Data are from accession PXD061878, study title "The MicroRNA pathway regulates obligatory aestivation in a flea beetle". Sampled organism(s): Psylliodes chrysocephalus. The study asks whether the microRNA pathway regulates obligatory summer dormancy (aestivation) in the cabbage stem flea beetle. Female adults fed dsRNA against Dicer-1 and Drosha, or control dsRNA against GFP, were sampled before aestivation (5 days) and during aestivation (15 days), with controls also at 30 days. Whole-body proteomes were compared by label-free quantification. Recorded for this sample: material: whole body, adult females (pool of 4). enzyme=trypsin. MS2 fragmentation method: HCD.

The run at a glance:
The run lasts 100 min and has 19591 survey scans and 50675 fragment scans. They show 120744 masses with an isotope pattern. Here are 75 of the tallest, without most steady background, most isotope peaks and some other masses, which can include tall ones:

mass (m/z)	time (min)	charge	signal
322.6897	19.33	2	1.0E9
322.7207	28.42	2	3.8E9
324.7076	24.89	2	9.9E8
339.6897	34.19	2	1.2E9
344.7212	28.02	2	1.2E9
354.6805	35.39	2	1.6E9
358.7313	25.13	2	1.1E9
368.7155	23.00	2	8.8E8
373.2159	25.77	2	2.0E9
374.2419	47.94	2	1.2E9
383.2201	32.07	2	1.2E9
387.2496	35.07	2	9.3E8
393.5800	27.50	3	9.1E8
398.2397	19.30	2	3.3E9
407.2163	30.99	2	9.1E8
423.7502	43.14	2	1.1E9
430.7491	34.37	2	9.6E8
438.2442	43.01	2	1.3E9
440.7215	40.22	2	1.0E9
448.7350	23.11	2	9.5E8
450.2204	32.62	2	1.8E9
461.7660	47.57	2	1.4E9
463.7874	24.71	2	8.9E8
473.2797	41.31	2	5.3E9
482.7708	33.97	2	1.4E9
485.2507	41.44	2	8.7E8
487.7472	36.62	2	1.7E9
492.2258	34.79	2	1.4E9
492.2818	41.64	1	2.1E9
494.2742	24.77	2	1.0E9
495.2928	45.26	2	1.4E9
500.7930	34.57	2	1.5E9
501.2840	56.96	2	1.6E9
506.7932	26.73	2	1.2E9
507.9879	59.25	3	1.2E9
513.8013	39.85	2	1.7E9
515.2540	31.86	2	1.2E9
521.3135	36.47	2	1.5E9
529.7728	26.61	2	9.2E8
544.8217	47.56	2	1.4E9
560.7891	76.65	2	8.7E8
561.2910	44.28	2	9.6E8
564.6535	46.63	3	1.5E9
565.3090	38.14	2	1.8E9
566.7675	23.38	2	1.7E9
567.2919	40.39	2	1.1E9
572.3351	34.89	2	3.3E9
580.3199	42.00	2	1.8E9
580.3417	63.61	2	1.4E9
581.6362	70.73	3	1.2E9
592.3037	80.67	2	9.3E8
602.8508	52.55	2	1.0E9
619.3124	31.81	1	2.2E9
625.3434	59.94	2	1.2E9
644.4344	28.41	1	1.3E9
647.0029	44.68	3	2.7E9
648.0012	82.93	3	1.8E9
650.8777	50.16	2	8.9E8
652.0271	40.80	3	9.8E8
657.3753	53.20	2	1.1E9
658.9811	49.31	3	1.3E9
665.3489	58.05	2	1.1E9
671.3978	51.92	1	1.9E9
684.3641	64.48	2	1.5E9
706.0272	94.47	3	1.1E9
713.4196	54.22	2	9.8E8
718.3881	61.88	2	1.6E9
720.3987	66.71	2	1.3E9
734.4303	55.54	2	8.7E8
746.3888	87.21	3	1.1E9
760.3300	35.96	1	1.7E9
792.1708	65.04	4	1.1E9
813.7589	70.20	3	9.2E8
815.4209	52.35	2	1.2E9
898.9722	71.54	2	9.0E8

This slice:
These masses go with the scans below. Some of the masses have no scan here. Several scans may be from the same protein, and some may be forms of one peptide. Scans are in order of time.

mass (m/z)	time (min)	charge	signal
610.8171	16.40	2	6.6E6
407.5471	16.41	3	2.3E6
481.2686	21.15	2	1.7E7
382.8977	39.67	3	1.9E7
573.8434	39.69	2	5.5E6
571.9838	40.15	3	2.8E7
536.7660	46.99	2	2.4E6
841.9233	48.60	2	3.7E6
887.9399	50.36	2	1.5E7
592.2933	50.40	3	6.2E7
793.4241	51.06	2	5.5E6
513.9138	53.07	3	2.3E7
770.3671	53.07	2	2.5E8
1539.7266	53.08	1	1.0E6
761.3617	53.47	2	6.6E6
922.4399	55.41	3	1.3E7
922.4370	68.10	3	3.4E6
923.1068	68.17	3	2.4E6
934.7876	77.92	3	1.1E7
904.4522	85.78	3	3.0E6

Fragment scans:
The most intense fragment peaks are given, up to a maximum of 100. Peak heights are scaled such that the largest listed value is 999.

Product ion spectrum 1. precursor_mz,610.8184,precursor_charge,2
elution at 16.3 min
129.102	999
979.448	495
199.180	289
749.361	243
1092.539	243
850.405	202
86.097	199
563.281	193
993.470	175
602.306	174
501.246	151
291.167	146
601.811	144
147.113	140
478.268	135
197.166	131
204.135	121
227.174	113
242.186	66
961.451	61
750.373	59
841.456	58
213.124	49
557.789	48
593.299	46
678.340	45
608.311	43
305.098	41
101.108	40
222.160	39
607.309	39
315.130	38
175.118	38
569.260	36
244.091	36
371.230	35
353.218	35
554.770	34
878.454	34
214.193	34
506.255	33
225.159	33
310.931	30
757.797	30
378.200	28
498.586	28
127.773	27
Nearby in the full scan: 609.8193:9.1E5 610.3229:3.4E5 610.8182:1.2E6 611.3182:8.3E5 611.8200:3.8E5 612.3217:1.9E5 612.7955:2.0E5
Peaks accounted for:
| m/z | ion |
|---|---|
| 147.11 | y1 +K |
| 204.14 | y2 +G |
| 291.17 | y3 +S |
| 506.26 | y5 +SQ |
| 563.28 | y6 +G |
| 749.36 | y7 +W |
| 850.41 | y8 +T |
| 979.45 | y9 +E |
| 1092.54 | y10 +I |
| 242.19 | b2 +KI |
| 371.23 | b3 +E |
| 129.10 | y1-H2O |
| 961.45 | y9-H2O |
| 225.16 | b2-NH3 |
| 353.22 | b3-H2O |
| 101.11 | a1 |
| 214.19 | a2 |
| 601.81 | parent-H2O 2+ |
| 602.31 | parent-NH3 2+ |
| 86.10 | immonium L/I |
Match: KIETWGSQSGK
Probability correct: 0.99
Not ruled out: -

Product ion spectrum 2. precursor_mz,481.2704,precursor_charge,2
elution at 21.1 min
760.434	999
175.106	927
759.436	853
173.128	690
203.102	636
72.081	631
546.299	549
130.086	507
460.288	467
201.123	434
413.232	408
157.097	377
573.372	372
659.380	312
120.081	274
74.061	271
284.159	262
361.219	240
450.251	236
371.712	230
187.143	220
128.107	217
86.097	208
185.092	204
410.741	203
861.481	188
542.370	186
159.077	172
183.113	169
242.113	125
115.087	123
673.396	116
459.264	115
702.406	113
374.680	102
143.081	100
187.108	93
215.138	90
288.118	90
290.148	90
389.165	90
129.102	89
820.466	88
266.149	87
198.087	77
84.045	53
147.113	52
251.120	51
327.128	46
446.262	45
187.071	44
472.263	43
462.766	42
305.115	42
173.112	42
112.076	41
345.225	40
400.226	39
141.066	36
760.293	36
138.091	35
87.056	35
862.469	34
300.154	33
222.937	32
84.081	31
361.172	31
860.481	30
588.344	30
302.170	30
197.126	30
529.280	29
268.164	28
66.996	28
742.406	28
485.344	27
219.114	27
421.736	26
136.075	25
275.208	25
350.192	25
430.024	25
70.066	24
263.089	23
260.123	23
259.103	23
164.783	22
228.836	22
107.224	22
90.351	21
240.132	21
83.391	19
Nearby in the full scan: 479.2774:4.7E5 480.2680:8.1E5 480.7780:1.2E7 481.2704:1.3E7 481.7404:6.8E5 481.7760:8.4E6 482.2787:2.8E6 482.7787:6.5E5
Peaks accounted for:
| m/z | ion |
|---|---|
| 361.22 | y3 +SVR |
| 460.29 | y4 +V |
| 573.37 | y5 +I |
| 702.41 | y6 +E |
| 759.44 | y7 +G |
| 860.48 | y8 +T |
| 203.10 | b2 +TT |
| 260.12 | b3 +G |
| 389.17 | b4 +E |
| 742.41 | y7-NH3 |
| 371.71 | y7-NH3 2+ |
| 421.74 | y8-H2O 2+ |
| 185.09 | b2-H2O |
| 242.11 | b3-H2O |
| 74.06 | a1 |
| 175.11 | a2 |
| 361.17 | a4 |
| 472.26 | parent-H2O 2+ |
| 288.12 | int(TGE) |
| 300.15 | int(GEI) |
| 72.08 | immonium V |
| 84.05 | immonium E-H2O |
| 86.10 | immonium L/I |
Match: TTGEIVSVR
Probability correct: 0.99
Not ruled out: -
Likely co-fragmented peptide: VTTLSNGLR/2 at m/z 480.78, with b2 201.12, b3 302.17, y3 345.23, y4 459.26, y5 546.30, y6 659.38, y7 760.43, y8 861.48

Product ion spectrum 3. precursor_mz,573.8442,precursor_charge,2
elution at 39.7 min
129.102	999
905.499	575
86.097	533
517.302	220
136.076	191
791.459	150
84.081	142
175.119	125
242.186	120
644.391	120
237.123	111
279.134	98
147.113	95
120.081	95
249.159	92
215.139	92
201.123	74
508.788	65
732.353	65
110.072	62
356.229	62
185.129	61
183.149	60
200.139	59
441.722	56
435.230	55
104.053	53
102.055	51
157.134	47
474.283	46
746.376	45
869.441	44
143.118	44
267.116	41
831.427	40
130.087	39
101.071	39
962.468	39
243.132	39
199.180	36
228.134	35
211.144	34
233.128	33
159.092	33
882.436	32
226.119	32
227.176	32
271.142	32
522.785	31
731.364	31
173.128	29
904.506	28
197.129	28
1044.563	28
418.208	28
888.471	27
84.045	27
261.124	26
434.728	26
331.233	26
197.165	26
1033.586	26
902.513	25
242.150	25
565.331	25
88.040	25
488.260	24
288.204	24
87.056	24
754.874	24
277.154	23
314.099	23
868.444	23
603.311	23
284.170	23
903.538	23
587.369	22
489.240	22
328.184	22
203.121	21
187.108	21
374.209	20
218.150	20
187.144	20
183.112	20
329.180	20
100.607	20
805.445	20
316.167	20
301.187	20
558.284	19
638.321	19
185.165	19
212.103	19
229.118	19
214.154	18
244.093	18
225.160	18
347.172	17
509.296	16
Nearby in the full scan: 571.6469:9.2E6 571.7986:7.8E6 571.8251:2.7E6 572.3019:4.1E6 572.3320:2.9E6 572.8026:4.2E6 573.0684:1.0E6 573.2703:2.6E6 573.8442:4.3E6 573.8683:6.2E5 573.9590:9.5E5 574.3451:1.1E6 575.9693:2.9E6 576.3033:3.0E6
Peaks accounted for:
| m/z | ion |
|---|---|
| 175.12 | y1 +R |
| 288.20 | y2 +L |
| 474.28 | y3 +W |
| 587.37 | y4 +I |
| 644.39 | y5 +G |
| 791.46 | y6 +F |
| 905.50 | y7 +N |
| 1033.59 | y8 +K |
| 517.30 | y8 2+ |
| 242.19 | b2 +IK |
| 356.23 | b3 +N |
| 888.47 | y7-NH3 |
| 508.79 | y8-NH3 2+ |
| 225.16 | b2-NH3 |
| 565.33 | parent-NH3 2+ |
| 84.08 | immonium K-NH3 |
| 86.10 | immonium L/I |
| 87.06 | immonium N |
| 120.08 | immonium F |
| 159.09 | immonium W |
Match: IKNFGIWLR
Probability correct: 0.99
Not ruled out: -

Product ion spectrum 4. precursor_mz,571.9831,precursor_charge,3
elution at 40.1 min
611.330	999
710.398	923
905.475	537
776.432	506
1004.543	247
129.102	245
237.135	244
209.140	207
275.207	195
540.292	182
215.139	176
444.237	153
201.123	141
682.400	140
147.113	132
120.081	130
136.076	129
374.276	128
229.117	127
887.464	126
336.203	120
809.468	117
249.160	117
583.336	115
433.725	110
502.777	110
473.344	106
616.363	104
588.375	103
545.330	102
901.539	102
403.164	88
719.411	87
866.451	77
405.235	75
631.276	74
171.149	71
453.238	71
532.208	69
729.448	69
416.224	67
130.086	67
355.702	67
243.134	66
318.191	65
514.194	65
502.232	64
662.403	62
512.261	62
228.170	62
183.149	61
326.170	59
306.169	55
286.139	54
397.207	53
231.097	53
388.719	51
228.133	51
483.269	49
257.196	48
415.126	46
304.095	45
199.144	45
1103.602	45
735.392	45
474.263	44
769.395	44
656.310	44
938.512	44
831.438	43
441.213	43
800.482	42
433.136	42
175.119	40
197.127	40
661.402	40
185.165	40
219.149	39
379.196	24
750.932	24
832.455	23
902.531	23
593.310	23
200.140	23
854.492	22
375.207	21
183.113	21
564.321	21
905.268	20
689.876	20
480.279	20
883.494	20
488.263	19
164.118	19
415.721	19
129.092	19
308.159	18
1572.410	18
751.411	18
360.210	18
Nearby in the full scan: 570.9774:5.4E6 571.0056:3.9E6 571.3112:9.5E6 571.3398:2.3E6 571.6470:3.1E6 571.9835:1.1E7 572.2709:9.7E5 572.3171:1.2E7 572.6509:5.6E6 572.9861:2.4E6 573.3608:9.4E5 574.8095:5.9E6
Peaks accounted for:
| m/z | ion |
|---|---|
| 147.11 | y1 +K |
| 275.21 | y2 +K |
| 374.28 | y3 +V |
| 473.34 | y4 +V |
| 588.38 | y5 +D |
| 719.41 | y6 +M |
| 360.21 | y6 2+ |
| 776.43 | y7 +G |
| 388.72 | y7 2+ |
| 905.48 | y8 +E |
| 453.24 | y8 2+ |
| 1004.54 | y9 +V |
| 502.78 | y9 2+ |
| 1103.60 | y10 +V |
| 689.88 | y13 2+ +FGA |
| 237.14 | b2 +HV |
| 336.20 | b3 +V |
| 483.27 | b4 +F |
| 540.29 | b5 +G |
| 611.33 | b6 +A |
| 306.17 | b6 2+ |
| 710.40 | b7 +V |
| 355.70 | b7 2+ |
| 809.47 | b8 +V |
| 405.24 | b8 2+ |
| 938.51 | b9 +E |
| 129.10 | y1-H2O |
| 130.09 | y1-NH3 |
| 257.20 | y2-H2O |
| 887.46 | y8-H2O |
| 444.24 | y8-H2O 2+ |
| 318.19 | b3-H2O |
| 209.14 | a2 |
| 583.34 | a6 |
| 682.40 | a7 |
| 171.15 | int(VV-CO) |
| 199.14 | int(VV) |
| 201.12 | int(VE-CO) |
| 228.13 | int(GAV) |
| 228.17 | int(VK) |
| 229.12 | int(VE) |
| 286.14 | int(VEG) |
| 304.10 | int(GMD) |
| 403.16 | int(GMDV) |
| 433.14 | int(EGMD) |
| 120.08 | immonium F |
Match: HVVFGAVVEGMDVVKK
Probability correct: 0.99
Not ruled out: -

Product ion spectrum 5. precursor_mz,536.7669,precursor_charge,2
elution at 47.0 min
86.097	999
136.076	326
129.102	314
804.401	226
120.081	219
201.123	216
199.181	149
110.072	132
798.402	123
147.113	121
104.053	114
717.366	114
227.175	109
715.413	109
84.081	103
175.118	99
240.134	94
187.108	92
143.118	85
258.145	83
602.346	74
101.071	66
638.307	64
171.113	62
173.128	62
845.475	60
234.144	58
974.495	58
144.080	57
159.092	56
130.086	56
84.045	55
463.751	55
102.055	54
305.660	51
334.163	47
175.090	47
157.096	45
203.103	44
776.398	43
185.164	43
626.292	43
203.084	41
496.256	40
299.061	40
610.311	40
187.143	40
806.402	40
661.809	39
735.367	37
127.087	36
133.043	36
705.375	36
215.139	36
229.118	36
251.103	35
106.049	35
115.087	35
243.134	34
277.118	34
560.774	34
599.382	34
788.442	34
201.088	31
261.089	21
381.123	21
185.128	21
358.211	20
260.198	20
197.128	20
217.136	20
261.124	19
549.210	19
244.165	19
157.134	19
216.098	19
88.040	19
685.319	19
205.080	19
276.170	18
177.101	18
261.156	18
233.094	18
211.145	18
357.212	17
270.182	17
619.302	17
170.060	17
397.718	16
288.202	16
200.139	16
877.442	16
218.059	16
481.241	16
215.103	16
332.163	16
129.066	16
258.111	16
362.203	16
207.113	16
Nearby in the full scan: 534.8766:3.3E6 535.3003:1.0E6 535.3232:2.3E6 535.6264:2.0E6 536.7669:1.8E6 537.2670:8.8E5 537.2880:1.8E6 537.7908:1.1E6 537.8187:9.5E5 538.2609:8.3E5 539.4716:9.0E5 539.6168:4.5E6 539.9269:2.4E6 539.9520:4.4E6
Peaks accounted for: no assignments
Match: no confident match

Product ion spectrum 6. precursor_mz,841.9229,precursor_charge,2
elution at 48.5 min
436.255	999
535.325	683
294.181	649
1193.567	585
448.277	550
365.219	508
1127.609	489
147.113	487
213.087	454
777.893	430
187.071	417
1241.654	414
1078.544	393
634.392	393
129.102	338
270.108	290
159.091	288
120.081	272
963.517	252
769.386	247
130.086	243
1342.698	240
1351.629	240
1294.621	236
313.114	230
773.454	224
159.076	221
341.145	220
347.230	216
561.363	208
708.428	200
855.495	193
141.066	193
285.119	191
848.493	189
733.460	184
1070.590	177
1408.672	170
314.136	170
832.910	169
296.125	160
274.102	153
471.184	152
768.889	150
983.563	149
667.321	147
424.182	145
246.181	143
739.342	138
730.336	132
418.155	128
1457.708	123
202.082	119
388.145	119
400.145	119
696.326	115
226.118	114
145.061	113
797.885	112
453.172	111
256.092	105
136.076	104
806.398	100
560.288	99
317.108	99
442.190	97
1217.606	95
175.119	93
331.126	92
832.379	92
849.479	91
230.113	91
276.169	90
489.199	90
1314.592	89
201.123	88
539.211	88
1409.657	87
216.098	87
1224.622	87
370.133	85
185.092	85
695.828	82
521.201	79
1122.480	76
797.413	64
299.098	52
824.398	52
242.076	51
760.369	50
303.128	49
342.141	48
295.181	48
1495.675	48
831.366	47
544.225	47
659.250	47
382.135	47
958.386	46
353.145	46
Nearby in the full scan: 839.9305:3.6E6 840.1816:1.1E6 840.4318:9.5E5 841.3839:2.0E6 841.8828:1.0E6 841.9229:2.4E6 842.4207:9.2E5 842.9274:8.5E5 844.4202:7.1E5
Peaks accounted for:
| m/z | ion |
|---|---|
| 147.11 | y1 +K |
| 246.18 | y2 +V |
| 347.23 | y3 +T |
| 448.28 | y4 +T |
| 561.36 | y5 +I |
| 708.43 | y6 +F |
| 855.50 | y7 +F |
| 983.56 | y8 +Q |
| 1070.59 | y9 +S |
| 1127.61 | y10 +G |
| 1241.65 | y11 +N |
| 1342.70 | y12 +T |
| 1457.71 | y13 +D |
| 777.89 | y14 2+ +P |
| 806.40 | y15 2+ +G |
| 226.12 | b3 +AGP |
| 341.15 | b4 +D |
| 442.19 | b5 +T |
| 1122.48 | b11 |
| 129.10 | y1-H2O |
| 130.09 | y1-NH3 |
| 1224.62 | y11-NH3 |
| 768.89 | y14-H2O 2+ |
| 769.39 | y14-NH3 2+ |
| 797.89 | y15-NH3 2+ |
| 424.18 | b5-H2O |
| 539.21 | b6-NH3 |
| 958.39 | b10-NH3 |
| 832.91 | parent-H2O 2+ |
| 270.11 | int(GPD) |
| 296.13 | int(PDT-H2O) |
| 313.11 | int(DTN-H2O) |
| 314.14 | int(PDT) |
| 331.13 | int(DTN) |
| 388.15 | int(DTNG) |
| 120.08 | immonium F |
Match: AGPDTNGSQFFITTVK
Probability correct: 0.99
Not ruled out: -

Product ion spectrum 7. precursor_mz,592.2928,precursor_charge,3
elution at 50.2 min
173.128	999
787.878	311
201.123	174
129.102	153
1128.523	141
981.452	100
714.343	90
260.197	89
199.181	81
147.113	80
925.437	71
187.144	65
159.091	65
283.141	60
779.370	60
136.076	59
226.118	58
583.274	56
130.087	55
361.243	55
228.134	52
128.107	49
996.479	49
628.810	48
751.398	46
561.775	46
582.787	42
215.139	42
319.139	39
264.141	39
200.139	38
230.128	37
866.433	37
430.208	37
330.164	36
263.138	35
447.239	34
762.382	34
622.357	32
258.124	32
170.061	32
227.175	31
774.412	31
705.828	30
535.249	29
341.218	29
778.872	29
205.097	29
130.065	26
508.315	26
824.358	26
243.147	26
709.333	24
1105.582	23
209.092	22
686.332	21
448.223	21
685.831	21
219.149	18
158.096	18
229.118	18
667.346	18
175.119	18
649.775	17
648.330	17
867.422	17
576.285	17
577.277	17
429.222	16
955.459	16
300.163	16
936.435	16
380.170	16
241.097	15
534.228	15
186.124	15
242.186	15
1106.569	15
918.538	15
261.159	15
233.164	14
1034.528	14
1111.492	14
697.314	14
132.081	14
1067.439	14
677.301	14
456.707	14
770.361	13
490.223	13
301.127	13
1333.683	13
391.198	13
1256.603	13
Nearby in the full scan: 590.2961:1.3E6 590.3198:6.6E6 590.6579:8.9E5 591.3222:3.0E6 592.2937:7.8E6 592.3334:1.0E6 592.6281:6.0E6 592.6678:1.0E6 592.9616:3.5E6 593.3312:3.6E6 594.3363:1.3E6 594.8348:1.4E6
Peaks accounted for:
| m/z | ion |
|---|---|
| 147.11 | y1 +K |
| 260.20 | y2 +L |
| 361.24 | y3 +T |
| 508.32 | y4 +F |
| 622.36 | y5 +N |
| 751.40 | y6 +E |
| 866.43 | y7 +D |
| 981.45 | y8 +D |
| 1128.52 | y9 +F |
| 628.81 | y10 2+ +K |
| 685.83 | y11 2+ +N |
| 714.34 | y12 2+ +G |
| 787.88 | y13 2+ +F |
| 201.12 | b2 +SI |
| 129.10 | y1-H2O |
| 130.09 | y1-NH3 |
| 242.19 | y2-H2O |
| 1111.49 | y9-NH3 |
| 705.83 | y12-NH3 2+ |
| 778.87 | y13-H2O 2+ |
| 779.37 | y13-NH3 2+ |
| 173.13 | a2 |
| 187.14 | int(TL-CO) |
| 205.10 | int(FG) |
| 215.14 | int(TL) |
| 233.16 | int(IF-CO) |
| 243.15 | int(NK) |
| 261.16 | int(IF) |
| 319.14 | int(FGN) |
| 391.20 | int(KFD) |
| 686.33 | y11 2+ iso1 |
Match: SIFGNKFDDENFTLK
Probability correct: 0.99
Not ruled out: -

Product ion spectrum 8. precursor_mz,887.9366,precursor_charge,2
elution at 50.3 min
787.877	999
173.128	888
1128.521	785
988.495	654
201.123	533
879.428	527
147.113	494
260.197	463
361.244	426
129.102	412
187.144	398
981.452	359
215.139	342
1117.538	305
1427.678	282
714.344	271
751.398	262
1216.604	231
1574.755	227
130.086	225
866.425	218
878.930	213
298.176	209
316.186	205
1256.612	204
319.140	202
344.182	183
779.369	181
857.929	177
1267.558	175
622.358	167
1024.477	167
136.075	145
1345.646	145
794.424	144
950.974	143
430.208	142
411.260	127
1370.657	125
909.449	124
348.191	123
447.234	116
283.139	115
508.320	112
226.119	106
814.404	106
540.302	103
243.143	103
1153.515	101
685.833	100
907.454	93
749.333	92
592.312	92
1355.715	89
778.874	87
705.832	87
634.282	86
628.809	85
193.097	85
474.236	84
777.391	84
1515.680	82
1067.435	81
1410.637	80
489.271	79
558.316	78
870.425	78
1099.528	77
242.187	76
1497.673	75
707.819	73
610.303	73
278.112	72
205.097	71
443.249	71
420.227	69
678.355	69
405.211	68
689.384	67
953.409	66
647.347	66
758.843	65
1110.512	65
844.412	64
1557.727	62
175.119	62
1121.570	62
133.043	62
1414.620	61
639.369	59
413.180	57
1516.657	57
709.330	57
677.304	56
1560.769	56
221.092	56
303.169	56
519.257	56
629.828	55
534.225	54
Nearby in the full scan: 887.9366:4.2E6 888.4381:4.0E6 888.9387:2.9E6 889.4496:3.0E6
The same neutral mass as scan 7, in a different charge state and at about the same time. Shared peaks include that scan's y6, y7, y8, y9, y10 2+, y11 2+, y12 2+ and y13 2+.
Peaks accounted for:
| m/z | ion |
|---|---|
| 147.11 | y1 +K |
| 260.20 | y2 +L |
| 361.24 | y3 +T |
| 622.36 | y5 +NF |
| 751.40 | y6 +E |
| 866.43 | y7 +D |
| 981.45 | y8 +D |
| 1128.52 | y9 +F |
| 1256.61 | y10 +K |
| 628.81 | y10 2+ |
| 1370.66 | y11 +N |
| 685.83 | y11 2+ |
| 1427.68 | y12 +G |
| 714.34 | y12 2+ |
| 1574.76 | y13 +F |
| 787.88 | y13 2+ |
| 844.41 | y14 2+ +I |
| 201.12 | b2 +SI |
| 348.19 | b3 +F |
| 405.21 | b4 +G |
| 519.26 | b5 +N |
| 647.35 | b6 +K |
| 794.42 | b7 +F |
| 909.45 | b8 +D |
| 1024.48 | b9 +D |
| 1153.52 | b10 +E |
| 1267.56 | b11 +N |
| 634.28 | b11 2+ |
| 1414.62 | b12 +F |
| 707.82 | b12 2+ |
| 1515.68 | b13 +T |
| 129.10 | y1-H2O |
| 130.09 | y1-NH3 |
| 242.19 | y2-H2O |
| 1110.51 | y9-H2O |
| 705.83 | y12-NH3 2+ |
| 1557.73 | y13-NH3 |
| 778.87 | y13-H2O 2+ |
| 779.37 | y13-NH3 2+ |
| 777.39 | b7-NH3 |
| 1497.67 | b13-H2O |
| 749.33 | b13-H2O 2+ |
| 173.13 | a2 |
| 878.93 | parent-H2O 2+ |
| 879.43 | parent-NH3 2+ |
| 187.14 | int(TL-CO) |
| 205.10 | int(FG) |
| 215.14 | int(TL) |
| 319.14 | int(FGN) |
| 447.23 | int(FGNK) |
Match: SIFGNKFDDENFTLK
Probability correct: 0.99
Not ruled out: -

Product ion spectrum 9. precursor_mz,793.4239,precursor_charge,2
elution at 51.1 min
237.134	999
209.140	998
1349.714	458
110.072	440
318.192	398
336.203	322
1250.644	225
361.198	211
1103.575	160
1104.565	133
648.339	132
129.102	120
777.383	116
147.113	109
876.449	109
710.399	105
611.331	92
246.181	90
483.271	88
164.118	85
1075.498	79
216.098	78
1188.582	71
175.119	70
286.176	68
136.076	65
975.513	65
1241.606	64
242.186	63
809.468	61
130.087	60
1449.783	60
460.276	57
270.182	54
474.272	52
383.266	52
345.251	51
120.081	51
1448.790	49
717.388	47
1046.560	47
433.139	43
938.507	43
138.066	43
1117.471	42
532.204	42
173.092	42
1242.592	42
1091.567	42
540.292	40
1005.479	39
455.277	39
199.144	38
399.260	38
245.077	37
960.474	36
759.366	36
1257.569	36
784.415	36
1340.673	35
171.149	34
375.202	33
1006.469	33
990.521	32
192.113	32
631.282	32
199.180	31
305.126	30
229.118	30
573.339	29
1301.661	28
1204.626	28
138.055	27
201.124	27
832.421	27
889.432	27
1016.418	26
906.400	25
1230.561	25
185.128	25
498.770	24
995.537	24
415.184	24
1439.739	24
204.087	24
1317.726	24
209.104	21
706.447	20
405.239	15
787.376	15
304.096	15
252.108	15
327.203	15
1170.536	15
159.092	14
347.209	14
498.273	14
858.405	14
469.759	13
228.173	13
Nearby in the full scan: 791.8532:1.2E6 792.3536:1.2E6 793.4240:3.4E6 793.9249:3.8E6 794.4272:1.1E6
Compared with scan 4, this peptide measures about 128.09 Da lighter. Recurring here: that scan's b4, b5, b6, b7, b8, b8 2+, b9 and y1. Shifted by that mass: scan 4's y3 to 246.18 (y2 here), y4 to 345.25 (y3 here), y5 to 460.28 (y4 here), y7 to 648.34 (y6 here), y8 to 777.38 (y7 here).
Peaks accounted for:
| m/z | ion |
|---|---|
| 147.11 | y1 +K |
| 246.18 | y2 +V |
| 345.25 | y3 +V |
| 460.28 | y4 +D |
| 648.34 | y6 +GM |
| 777.38 | y7 +E |
| 876.45 | y8 +V |
| 975.51 | y9 +V |
| 1046.56 | y10 +A |
| 1103.58 | y11 +G |
| 1250.64 | y12 +F |
| 1349.71 | y13 +V |
| 1448.79 | y14 +V |
| 237.13 | b2 +HV |
| 336.20 | b3 +V |
| 483.27 | b4 +F |
| 540.29 | b5 +G |
| 611.33 | b6 +A |
| 710.40 | b7 +V |
| 809.47 | b8 +V |
| 405.24 | b8 2+ |
| 938.51 | b9 +E |
| 469.76 | b9 2+ |
| 995.54 | b10 +G |
| 498.27 | b10 2+ |
| 1241.61 | b12 +MD |
| 1340.67 | b13 +V |
| 1439.74 | b14 +V |
| 129.10 | y1-H2O |
| 130.09 | y1-NH3 |
| 228.17 | y2-H2O |
| 759.37 | y7-H2O |
| 318.19 | b3-H2O |
| 209.14 | a2 |
| 455.28 | a4 |
| 784.42 | parent-H2O 2+ |
| 171.15 | int(VV-CO) |
| 199.14 | int(VV) |
| 201.12 | int(VE-CO) |
| 229.12 | int(VE) |
| 270.18 | int(AVV) |
| 304.10 | int(GMD) |
| 327.20 | int(GAVV) |
| 375.20 | int(VFGA) |
| 433.14 | int(EGMD) |
| 110.07 | immonium H |
| 120.08 | immonium F |
| 1449.78 | y14 iso1 |
Match: HVVFGAVVEGMDVVK
Probability correct: 0.99
Not ruled out: -

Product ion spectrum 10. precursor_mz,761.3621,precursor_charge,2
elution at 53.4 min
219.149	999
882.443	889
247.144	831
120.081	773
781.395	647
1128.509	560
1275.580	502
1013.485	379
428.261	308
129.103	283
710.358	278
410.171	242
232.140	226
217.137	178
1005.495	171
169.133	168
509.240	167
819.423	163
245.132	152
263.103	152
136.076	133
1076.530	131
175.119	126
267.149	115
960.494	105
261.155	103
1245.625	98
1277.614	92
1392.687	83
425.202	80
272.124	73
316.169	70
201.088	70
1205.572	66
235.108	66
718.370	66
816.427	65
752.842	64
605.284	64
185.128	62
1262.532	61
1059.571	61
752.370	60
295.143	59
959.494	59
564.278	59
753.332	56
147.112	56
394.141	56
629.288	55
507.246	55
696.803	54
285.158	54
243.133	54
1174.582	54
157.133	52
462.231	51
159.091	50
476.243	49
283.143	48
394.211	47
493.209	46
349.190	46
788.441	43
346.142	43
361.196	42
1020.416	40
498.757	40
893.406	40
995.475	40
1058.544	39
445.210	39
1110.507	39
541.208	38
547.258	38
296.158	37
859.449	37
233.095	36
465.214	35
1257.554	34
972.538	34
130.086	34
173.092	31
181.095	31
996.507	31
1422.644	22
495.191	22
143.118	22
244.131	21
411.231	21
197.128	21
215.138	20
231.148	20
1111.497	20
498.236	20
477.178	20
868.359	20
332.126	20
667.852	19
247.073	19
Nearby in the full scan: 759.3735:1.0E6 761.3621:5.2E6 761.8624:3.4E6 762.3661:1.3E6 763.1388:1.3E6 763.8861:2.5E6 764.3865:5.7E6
Peaks accounted for:
| m/z | ion |
|---|---|
| 175.12 | y1 +R |
| 232.14 | y2 +G |
| 428.26 | y4 +PV |
| 710.36 | y7 +D[-18.0106]GQ |
| 781.40 | y8 +A |
| 882.44 | y9 +T |
| 1013.49 | y10 +M |
| 507.25 | y10 2+ |
| 1128.51 | y11 +D |
| 1275.58 | y12 +F |
| 1422.64 | y13 +F |
| 247.14 | b2 +VF |
| 394.21 | b3 +F |
| 509.24 | b4 +D |
| 411.23 | y4-NH3 |
| 995.48 | y10-H2O |
| 498.24 | y10-H2O 2+ |
| 1110.51 | y11-H2O |
| 629.29 | y12-H2O 2+ |
| 219.15 | a2 |
| 752.84 | parent-NH3 2+ |
| 169.13 | int(PV-CO) |
| 173.09 | int(TA) |
| 197.13 | int(PV) |
| 233.10 | int(MT) |
| 235.11 | int(FD-CO) |
| 247.07 | int(DM) |
| 263.10 | int(FD) |
| 267.15 | int(FF-CO) |
| 283.14 | int(GQP) |
| 295.14 | int(FF) |
| 394.14 | int(FDM) |
| 410.17 | int(FFD) |
| 495.19 | int(FDMT) |
| 541.21 | int(FFDM) |
| 120.08 | immonium F |
Match: VFFDMTAD[-18.0106]GQPVGR
Probability correct: 0.85
Not ruled out: something else 0.15

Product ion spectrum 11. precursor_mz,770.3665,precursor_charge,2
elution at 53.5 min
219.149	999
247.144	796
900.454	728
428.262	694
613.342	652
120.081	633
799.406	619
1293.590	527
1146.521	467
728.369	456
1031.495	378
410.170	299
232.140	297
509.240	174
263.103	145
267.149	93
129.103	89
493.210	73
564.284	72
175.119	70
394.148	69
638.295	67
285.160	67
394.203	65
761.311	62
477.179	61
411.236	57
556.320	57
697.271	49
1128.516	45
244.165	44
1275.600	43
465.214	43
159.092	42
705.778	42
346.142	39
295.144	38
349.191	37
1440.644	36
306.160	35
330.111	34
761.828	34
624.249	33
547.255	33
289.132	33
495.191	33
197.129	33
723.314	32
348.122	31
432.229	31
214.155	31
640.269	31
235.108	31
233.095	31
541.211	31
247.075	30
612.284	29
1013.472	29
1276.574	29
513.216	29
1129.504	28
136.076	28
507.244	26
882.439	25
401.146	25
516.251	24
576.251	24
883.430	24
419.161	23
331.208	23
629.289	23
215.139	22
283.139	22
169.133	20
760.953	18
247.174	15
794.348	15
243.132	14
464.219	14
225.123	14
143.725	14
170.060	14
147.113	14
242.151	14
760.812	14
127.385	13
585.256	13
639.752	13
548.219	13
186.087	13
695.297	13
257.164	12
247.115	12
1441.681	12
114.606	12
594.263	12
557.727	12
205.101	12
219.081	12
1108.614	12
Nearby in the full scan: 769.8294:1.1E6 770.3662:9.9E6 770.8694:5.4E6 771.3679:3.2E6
Compared with scan 10, the neutral mass is about 18.01 Da heavier. The peaks in common include scan 10's b2, b4, y1, y2 and y4. Moved by the same mass, divided by the ion's charge: scan 10's y7 to 728.37, y8 to 799.41, y9 to 900.45, y10 to 1031.50, y10 2+ to 516.25.
Peaks accounted for:
| m/z | ion |
|---|---|
| 175.12 | y1 +R |
| 232.14 | y2 +G |
| 331.21 | y3 +V |
| 428.26 | y4 +P |
| 556.32 | y5 +Q |
| 613.34 | y6 +G |
| 728.37 | y7 +D |
| 799.41 | y8 +A |
| 900.45 | y9 +T |
| 1031.50 | y10 +M |
| 516.25 | y10 2+ |
| 1146.52 | y11 +D |
| 1293.59 | y12 +F |
| 247.14 | b2 +VF |
| 509.24 | b4 +FD |
| 411.24 | y4-NH3 |
| 882.44 | y9-H2O |
| 883.43 | y9-NH3 |
| 507.24 | y10-H2O 2+ |
| 1128.52 | y11-H2O |
| 1129.50 | y11-NH3 |
| 1276.57 | y12-NH3 |
| 638.30 | y12-H2O 2+ |
| 723.31 | b6-H2O |
| 794.35 | b7-H2O |
| 219.15 | a2 |
| 169.13 | int(PV-CO) |
| 186.09 | int(GQ) |
| 197.13 | int(PV) |
| 205.10 | int(MT-CO) |
| 219.08 | int(DM-CO) |
| 233.10 | int(MT) |
| 235.11 | int(FD-CO) |
| 247.08 | int(DM) |
| 263.10 | int(FD) |
| 267.15 | int(FF-CO) |
| 283.14 | int(GQP) |
| 295.14 | int(FF) |
| 330.11 | int(DMT-H2O) |
| 348.12 | int(DMT) |
| 410.17 | int(FFD) |
| 419.16 | int(DMTA) |
| 495.19 | int(FDMT) |
| 541.21 | int(FFDM) |
| 120.08 | immonium F |
Match: VFFDMTADGQPVGR
Probability correct: 0.99
Not ruled out: -

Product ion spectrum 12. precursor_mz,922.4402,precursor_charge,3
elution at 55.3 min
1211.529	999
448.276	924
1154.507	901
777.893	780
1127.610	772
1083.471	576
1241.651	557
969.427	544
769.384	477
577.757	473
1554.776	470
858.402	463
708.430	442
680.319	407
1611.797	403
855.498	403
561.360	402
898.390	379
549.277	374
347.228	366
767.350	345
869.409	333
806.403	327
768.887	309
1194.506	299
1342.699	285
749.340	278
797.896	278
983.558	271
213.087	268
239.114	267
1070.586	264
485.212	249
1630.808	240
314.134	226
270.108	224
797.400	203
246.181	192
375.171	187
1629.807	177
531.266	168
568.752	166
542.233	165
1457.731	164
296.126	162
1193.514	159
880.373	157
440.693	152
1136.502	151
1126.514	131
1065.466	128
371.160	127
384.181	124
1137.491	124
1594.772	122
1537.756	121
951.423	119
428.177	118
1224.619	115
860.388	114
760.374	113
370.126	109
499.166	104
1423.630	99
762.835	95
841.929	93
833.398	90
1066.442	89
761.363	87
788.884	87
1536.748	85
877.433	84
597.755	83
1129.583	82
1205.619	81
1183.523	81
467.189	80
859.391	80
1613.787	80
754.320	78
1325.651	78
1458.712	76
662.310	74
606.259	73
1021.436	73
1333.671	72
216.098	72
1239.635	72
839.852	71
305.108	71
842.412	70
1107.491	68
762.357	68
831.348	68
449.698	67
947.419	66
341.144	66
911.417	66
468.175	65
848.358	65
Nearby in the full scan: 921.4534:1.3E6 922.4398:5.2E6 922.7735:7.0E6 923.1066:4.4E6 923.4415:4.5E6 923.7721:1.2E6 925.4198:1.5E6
Against scan 6, the neutral mass is about 1082.47 Da heavier. Recurring here: that scan's y8, y9, y10, y11, y12, y13, y14 2+ and y15 2+.
Peaks accounted for:
| m/z | ion |
|---|---|
| 246.18 | y2 +VK |
| 347.23 | y3 +T |
| 448.28 | y4 +T |
| 561.36 | y5 +I |
| 708.43 | y6 +F |
| 855.50 | y7 +F |
| 983.56 | y8 +Q |
| 1070.59 | y9 +S |
| 1127.61 | y10 +G |
| 1241.65 | y11 +N |
| 1342.70 | y12 +T |
| 1457.73 | y13 +D |
| 1554.78 | y14 +P |
| 777.89 | y14 2+ |
| 1611.80 | y15 +G |
| 806.40 | y15 2+ |
| 841.93 | y16 2+ +A |
| 239.11 | b2 +HT |
| 549.28 | b6 |
| 680.32 | b7 +M |
| 767.35 | b8 +S |
| 384.18 | b8 2+ |
| 898.39 | b9 +M |
| 449.70 | b9 2+ |
| 969.43 | b10 +A |
| 1083.47 | b11 +N |
| 1154.51 | b12 +A |
| 577.76 | b12 2+ |
| 1211.53 | b13 +G |
| 762.84 | b16 2+ +PDT |
| 848.36 | b18 2+ +NG |
| 1224.62 | y11-NH3 |
| 1537.76 | y14-NH3 |
| 768.89 | y14-H2O 2+ |
| 769.38 | y14-NH3 2+ |
| 1594.77 | y15-NH3 |
| 797.40 | y15-H2O 2+ |
| 797.90 | y15-NH3 2+ |
| 531.27 | b6-H2O |
| 662.31 | b7-H2O |
| 749.34 | b8-H2O |
| 880.37 | b9-H2O |
| 440.69 | b9-H2O 2+ |
| 951.42 | b10-H2O |
| 1065.47 | b11-H2O |
| 1066.44 | b11-NH3 |
| 1136.50 | b12-H2O |
| 1137.49 | b12-NH3 |
| 568.75 | b12-H2O 2+ |
| 1193.51 | b13-H2O |
| 1194.51 | b13-NH3 |
| 597.76 | b13-NH3 2+ |
| 754.32 | b16-NH3 2+ |
| 839.85 | b18-NH3 2+ |
| 1126.51 | a12 |
| 213.09 | int(PD) |
| 216.10 | int(TN) |
| 270.11 | int(GPD) |
| 296.13 | int(PDT-H2O) |
| 314.13 | int(PDT) |
| 341.14 | int(AGPD) |
| 375.17 | int(GVMS) |
| 428.18 | int(PDTN) |
Match: HTGPGVMSMANAGPDTNGSQFFITTVK
Probability correct: 0.99
Not ruled out: -

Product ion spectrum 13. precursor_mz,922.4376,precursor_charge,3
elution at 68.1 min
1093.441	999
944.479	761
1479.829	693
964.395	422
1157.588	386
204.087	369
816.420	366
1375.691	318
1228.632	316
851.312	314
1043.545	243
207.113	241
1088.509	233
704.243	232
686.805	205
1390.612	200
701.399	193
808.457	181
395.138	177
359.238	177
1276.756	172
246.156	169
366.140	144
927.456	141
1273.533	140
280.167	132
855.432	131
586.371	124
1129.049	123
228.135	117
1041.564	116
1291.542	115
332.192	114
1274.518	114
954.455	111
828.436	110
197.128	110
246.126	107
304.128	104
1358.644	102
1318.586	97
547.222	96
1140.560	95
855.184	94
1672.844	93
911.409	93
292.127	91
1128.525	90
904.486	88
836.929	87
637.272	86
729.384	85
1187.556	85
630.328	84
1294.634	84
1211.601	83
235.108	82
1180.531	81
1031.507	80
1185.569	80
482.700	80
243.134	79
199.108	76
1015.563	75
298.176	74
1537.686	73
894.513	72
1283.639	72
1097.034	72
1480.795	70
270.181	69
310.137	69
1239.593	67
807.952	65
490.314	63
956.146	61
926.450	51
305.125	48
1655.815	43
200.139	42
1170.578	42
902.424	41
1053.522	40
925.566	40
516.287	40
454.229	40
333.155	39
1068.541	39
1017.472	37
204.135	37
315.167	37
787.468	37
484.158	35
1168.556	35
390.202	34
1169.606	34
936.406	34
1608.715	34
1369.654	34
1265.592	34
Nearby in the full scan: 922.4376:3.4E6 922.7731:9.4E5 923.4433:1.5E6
Peaks accounted for:
| m/z | ion |
|---|---|
| 246.16 | y2 +AR |
| 359.24 | y3 +I |
| 586.37 | y5 +NI |
| 701.40 | y6 +D |
| 816.42 | y7 +D |
| 944.48 | y8 +Q |
| 1043.55 | y9 +V |
| 1157.59 | y10 +N |
| 1228.63 | y11 +A |
| 1375.69 | y12 +F |
| 1672.84 | y15 +PTV |
| 836.93 | y15 2+ |
| 484.16 | b4 |
| 704.24 | b6 +GY |
| 851.31 | b7 +F |
| 964.40 | b8 +I |
| 482.70 | b8 2+ |
| 1093.44 | b9 +E |
| 547.22 | b9 2+ |
| 1291.54 | b11 +PT |
| 1390.61 | b12 +V |
| 1537.69 | b13 +F |
| 1608.72 | b14 +A |
| 911.41 | b16 2+ +NV |
| 927.46 | y8-NH3 |
| 1140.56 | y10-NH3 |
| 1211.60 | y11-NH3 |
| 729.38 | y13-NH3 2+ |
| 1655.82 | y15-NH3 |
| 1273.53 | b11-H2O |
| 637.27 | b11-H2O 2+ |
| 686.81 | b12-H2O 2+ |
| 902.42 | b16-H2O 2+ |
| 936.41 | a8 |
| 199.11 | int(PT) |
| 200.14 | int(VQ-CO) |
| 228.14 | int(VQ) |
| 243.13 | int(IE) |
| 280.17 | int(PTV-H2O) |
| 298.18 | int(PTV) |
| 333.16 | int(FAN) |
| 390.20 | int(FIE) |
Match: HGC[+57.0215]EGYFIEPTVFANVQDDNIIAR
Probability correct: 0.99
Not ruled out: -

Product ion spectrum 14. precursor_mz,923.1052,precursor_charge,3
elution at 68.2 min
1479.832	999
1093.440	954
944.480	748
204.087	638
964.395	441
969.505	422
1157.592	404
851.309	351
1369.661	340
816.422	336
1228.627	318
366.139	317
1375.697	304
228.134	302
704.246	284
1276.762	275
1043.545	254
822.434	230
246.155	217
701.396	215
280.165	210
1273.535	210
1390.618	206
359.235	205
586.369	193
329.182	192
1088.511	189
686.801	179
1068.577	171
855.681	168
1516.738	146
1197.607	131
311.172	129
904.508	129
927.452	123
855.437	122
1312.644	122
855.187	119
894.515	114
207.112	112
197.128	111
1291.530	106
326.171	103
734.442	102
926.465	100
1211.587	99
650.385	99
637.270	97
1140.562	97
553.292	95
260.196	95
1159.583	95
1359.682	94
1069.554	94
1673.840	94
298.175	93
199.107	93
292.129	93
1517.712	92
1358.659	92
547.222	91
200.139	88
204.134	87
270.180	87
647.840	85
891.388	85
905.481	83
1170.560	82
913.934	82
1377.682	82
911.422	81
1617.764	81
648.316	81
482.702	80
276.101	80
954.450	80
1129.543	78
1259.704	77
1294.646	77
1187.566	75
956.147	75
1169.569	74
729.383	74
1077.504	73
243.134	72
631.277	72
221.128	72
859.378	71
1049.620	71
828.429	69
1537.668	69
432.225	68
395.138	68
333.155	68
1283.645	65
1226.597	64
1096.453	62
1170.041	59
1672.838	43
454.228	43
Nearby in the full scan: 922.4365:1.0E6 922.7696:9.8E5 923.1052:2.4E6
Peaks accounted for:
| m/z | ion |
|---|---|
| 246.16 | y2 +AR |
| 359.24 | y3 +I |
| 586.37 | y5 +NI |
| 701.40 | y6 +D |
| 816.42 | y7 +D |
| 944.48 | y8 +Q |
| 1043.55 | y9 +V |
| 1157.59 | y10 +N |
| 1228.63 | y11 +A |
| 1375.70 | y12 +F |
| 1672.84 | y15 +PTV |
| 704.25 | b6 |
| 851.31 | b7 +F |
| 964.40 | b8 +I |
| 482.70 | b8 2+ |
| 1093.44 | b9 +E |
| 547.22 | b9 2+ |
| 1291.53 | b11 +PT |
| 1390.62 | b12 +V |
| 1537.67 | b13 +F |
| 911.42 | b16 2+ +ANV |
| 926.47 | y8-H2O |
| 927.45 | y8-NH3 |
| 1140.56 | y10-NH3 |
| 1211.59 | y11-NH3 |
| 1358.66 | y12-NH3 |
| 729.38 | y13-NH3 2+ |
| 828.43 | y15-NH3 2+ |
| 1273.54 | b11-H2O |
| 637.27 | b11-H2O 2+ |
| 686.80 | b12-H2O 2+ |
| 199.11 | int(PT) |
| 200.14 | int(VQ-CO) |
| 228.13 | int(VQ) |
| 243.13 | int(IE) |
| 280.17 | int(PTV-H2O) |
| 298.18 | int(PTV) |
| 333.16 | int(FAN) |
| 432.23 | int(VFAN) |
| 1673.84 | y15 iso1 |
Match: HGC[+57.0215]EGYFIEPTVFANVQDDNIIAR via the M+2 peak
Probability correct: 0.99
Not ruled out: -

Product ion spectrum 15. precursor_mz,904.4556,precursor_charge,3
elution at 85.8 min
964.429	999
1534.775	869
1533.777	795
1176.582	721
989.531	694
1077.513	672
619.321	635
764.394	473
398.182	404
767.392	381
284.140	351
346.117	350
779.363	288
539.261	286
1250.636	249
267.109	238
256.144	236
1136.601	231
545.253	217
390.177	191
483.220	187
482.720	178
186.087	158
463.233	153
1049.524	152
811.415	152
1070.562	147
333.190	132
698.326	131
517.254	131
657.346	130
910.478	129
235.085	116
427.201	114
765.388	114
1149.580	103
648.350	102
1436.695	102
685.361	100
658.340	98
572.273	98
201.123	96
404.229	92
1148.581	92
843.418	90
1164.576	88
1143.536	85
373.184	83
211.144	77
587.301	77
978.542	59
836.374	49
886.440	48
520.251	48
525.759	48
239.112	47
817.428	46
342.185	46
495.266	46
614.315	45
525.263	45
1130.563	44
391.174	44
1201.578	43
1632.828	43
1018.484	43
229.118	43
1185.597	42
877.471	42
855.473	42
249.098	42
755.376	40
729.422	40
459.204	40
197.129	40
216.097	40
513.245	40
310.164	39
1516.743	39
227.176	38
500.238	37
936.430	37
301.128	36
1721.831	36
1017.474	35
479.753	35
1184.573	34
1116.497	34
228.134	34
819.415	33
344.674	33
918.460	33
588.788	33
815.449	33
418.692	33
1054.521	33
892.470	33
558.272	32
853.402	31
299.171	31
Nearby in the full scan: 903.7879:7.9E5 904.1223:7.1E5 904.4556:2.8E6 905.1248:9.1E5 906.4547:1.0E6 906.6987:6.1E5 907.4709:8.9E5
Peaks accounted for:
| m/z | ion |
|---|---|
| 333.19 | y2 +WK |
| 404.23 | y3 +A |
| 648.35 | y5 +ML |
| 892.47 | y7 +LM |
| 989.53 | y8 +P |
| 495.27 | y8 2+ |
| 1136.60 | y9 +F |
| 1250.64 | y10 +N |
| 1533.78 | y12 +PW |
| 767.39 | y12 2+ |
| 1632.83 | y13 +V |
| 267.11 | b2 +HE |
| 463.23 | b4 +PV |
| 520.25 | b5 +G |
| 619.32 | b6 +V |
| 310.16 | b6 2+ |
| 390.18 | b7 2+ +C[+57.0215] |
| 836.37 | b8 +G |
| 418.69 | b8 2+ |
| 964.43 | b9 +Q |
| 482.72 | b9 2+ |
| 1077.51 | b10 +I |
| 539.26 | b10 2+ |
| 1176.58 | b11 +V |
| 588.79 | b11 2+ |
| 1516.74 | y12-NH3 |
| 249.10 | b2-H2O |
| 239.11 | a2 |
| 936.43 | a9 |
| 1049.52 | a10 |
| 1148.58 | a11 |
| 186.09 | int(GQ) |
| 197.13 | int(PV) |
| 211.14 | int(PL) |
| 256.14 | int(PW-CO) |
| 284.14 | int(PW) |
| 299.17 | int(GQI) |
| 301.13 | int(WN) |
| 342.19 | int(PLM) |
| 346.12 | int(C[+57.0215]GQ) |
| 398.18 | int(PWN) |
| 459.20 | int(C[+57.0215]GQI) |
| 513.25 | int(PVGVC[+57.0215]) |
| 545.25 | int(PWNF) |
| 657.35 | int(PLMMLA) |
| 483.22 | b9 2+ iso1 |
| 1149.58 | a11 iso1 |
| 1534.78 | y12 iso1 |
Match: HEPVGVC[+57.0215]GQIVPWNFPLMMLAWK via the M+2 peak
Probability correct: 0.99
Not ruled out: -

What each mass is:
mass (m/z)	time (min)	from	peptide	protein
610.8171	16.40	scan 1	KIETWGSQSGK	Peptidyl-prolyl cis-trans isomerase (A0A9P0D042)
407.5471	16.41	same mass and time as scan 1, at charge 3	KIETWGSQSGK	Peptidyl-prolyl cis-trans isomerase (A0A9P0D042)
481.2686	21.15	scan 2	TTGEIVSVR	Large ribosomal subunit protein eL20 (A0A9P0D837)
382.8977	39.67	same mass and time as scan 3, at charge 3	IKNFGIWLR	Large ribosomal subunit protein eL20 (A0A9P0D837)
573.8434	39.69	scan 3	IKNFGIWLR	Large ribosomal subunit protein eL20 (A0A9P0D837)
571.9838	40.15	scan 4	HVVFGAVVEGMDVVKK	Peptidyl-prolyl cis-trans isomerase (A0A9P0D042)
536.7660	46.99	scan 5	unknown	-
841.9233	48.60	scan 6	AGPDTNGSQFFITTVK	Peptidyl-prolyl cis-trans isomerase (A0A9P0D042)
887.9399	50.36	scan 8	SIFGNKFDDENFTLK	Peptidyl-prolyl cis-trans isomerase (A0A9P0D042)
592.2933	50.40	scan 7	SIFGNKFDDENFTLK	Peptidyl-prolyl cis-trans isomerase (A0A9P0D042)
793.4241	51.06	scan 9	HVVFGAVVEGMDVVK	Peptidyl-prolyl cis-trans isomerase (A0A9P0D042)
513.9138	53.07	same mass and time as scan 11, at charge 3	VFFDMTADGQPVGR	Peptidyl-prolyl cis-trans isomerase (A0A9P0D042)
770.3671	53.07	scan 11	VFFDMTADGQPVGR	Peptidyl-prolyl cis-trans isomerase (A0A9P0D042)
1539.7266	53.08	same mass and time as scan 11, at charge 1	VFFDMTADGQPVGR	Peptidyl-prolyl cis-trans isomerase (A0A9P0D042)
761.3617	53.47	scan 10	VFFDMTAD[-18.0106]GQPVGR	Peptidyl-prolyl cis-trans isomerase (A0A9P0D042)
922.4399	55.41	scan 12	HTGPGVMSMANAGPDTNGSQFFITTVK	Peptidyl-prolyl cis-trans isomerase (A0A9P0D042)
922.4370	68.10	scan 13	HGC[+57.0215]EGYFIEPTVFANVQDDNIIAR	Aldehyde dehydrogenase domain-containing protein (A0A9P0GJC4)
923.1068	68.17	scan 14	HGC[+57.0215]EGYFIEPTVFANVQDDNIIAR via the M+2 peak	Aldehyde dehydrogenase domain-containing protein (A0A9P0GJC4)
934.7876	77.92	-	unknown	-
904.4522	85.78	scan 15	HEPVGVC[+57.0215]GQIVPWNFPLMMLAWK via the M+2 peak	Aldehyde dehydrogenase domain-containing protein (A0A9P0GJC4)

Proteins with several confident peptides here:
- Scans 1, 4, 6, 7, 8, 9, 10, 11 and 12: 7 peptides of Peptidyl-prolyl cis-trans isomerase (PSYICH_LOCUS8913, A0A9P0D042). These scans cover residues 47-60, 118-159 and 167-192 of its 205 residues.
- Scans 2 and 3: 2 peptides of Large ribosomal subunit protein eL20 (PSYICH_LOCUS14733, A0A9P0D837). These scans cover residues 199-207 and 217-225 of its 318 residues.
- Scans 13, 14 and 15: 2 peptides of Aldehyde dehydrogenase domain-containing protein (PSYICH_LOCUS13987, A0A9P0GJC4). These scans cover residues 169-191 and 386-409 of its 512 residues.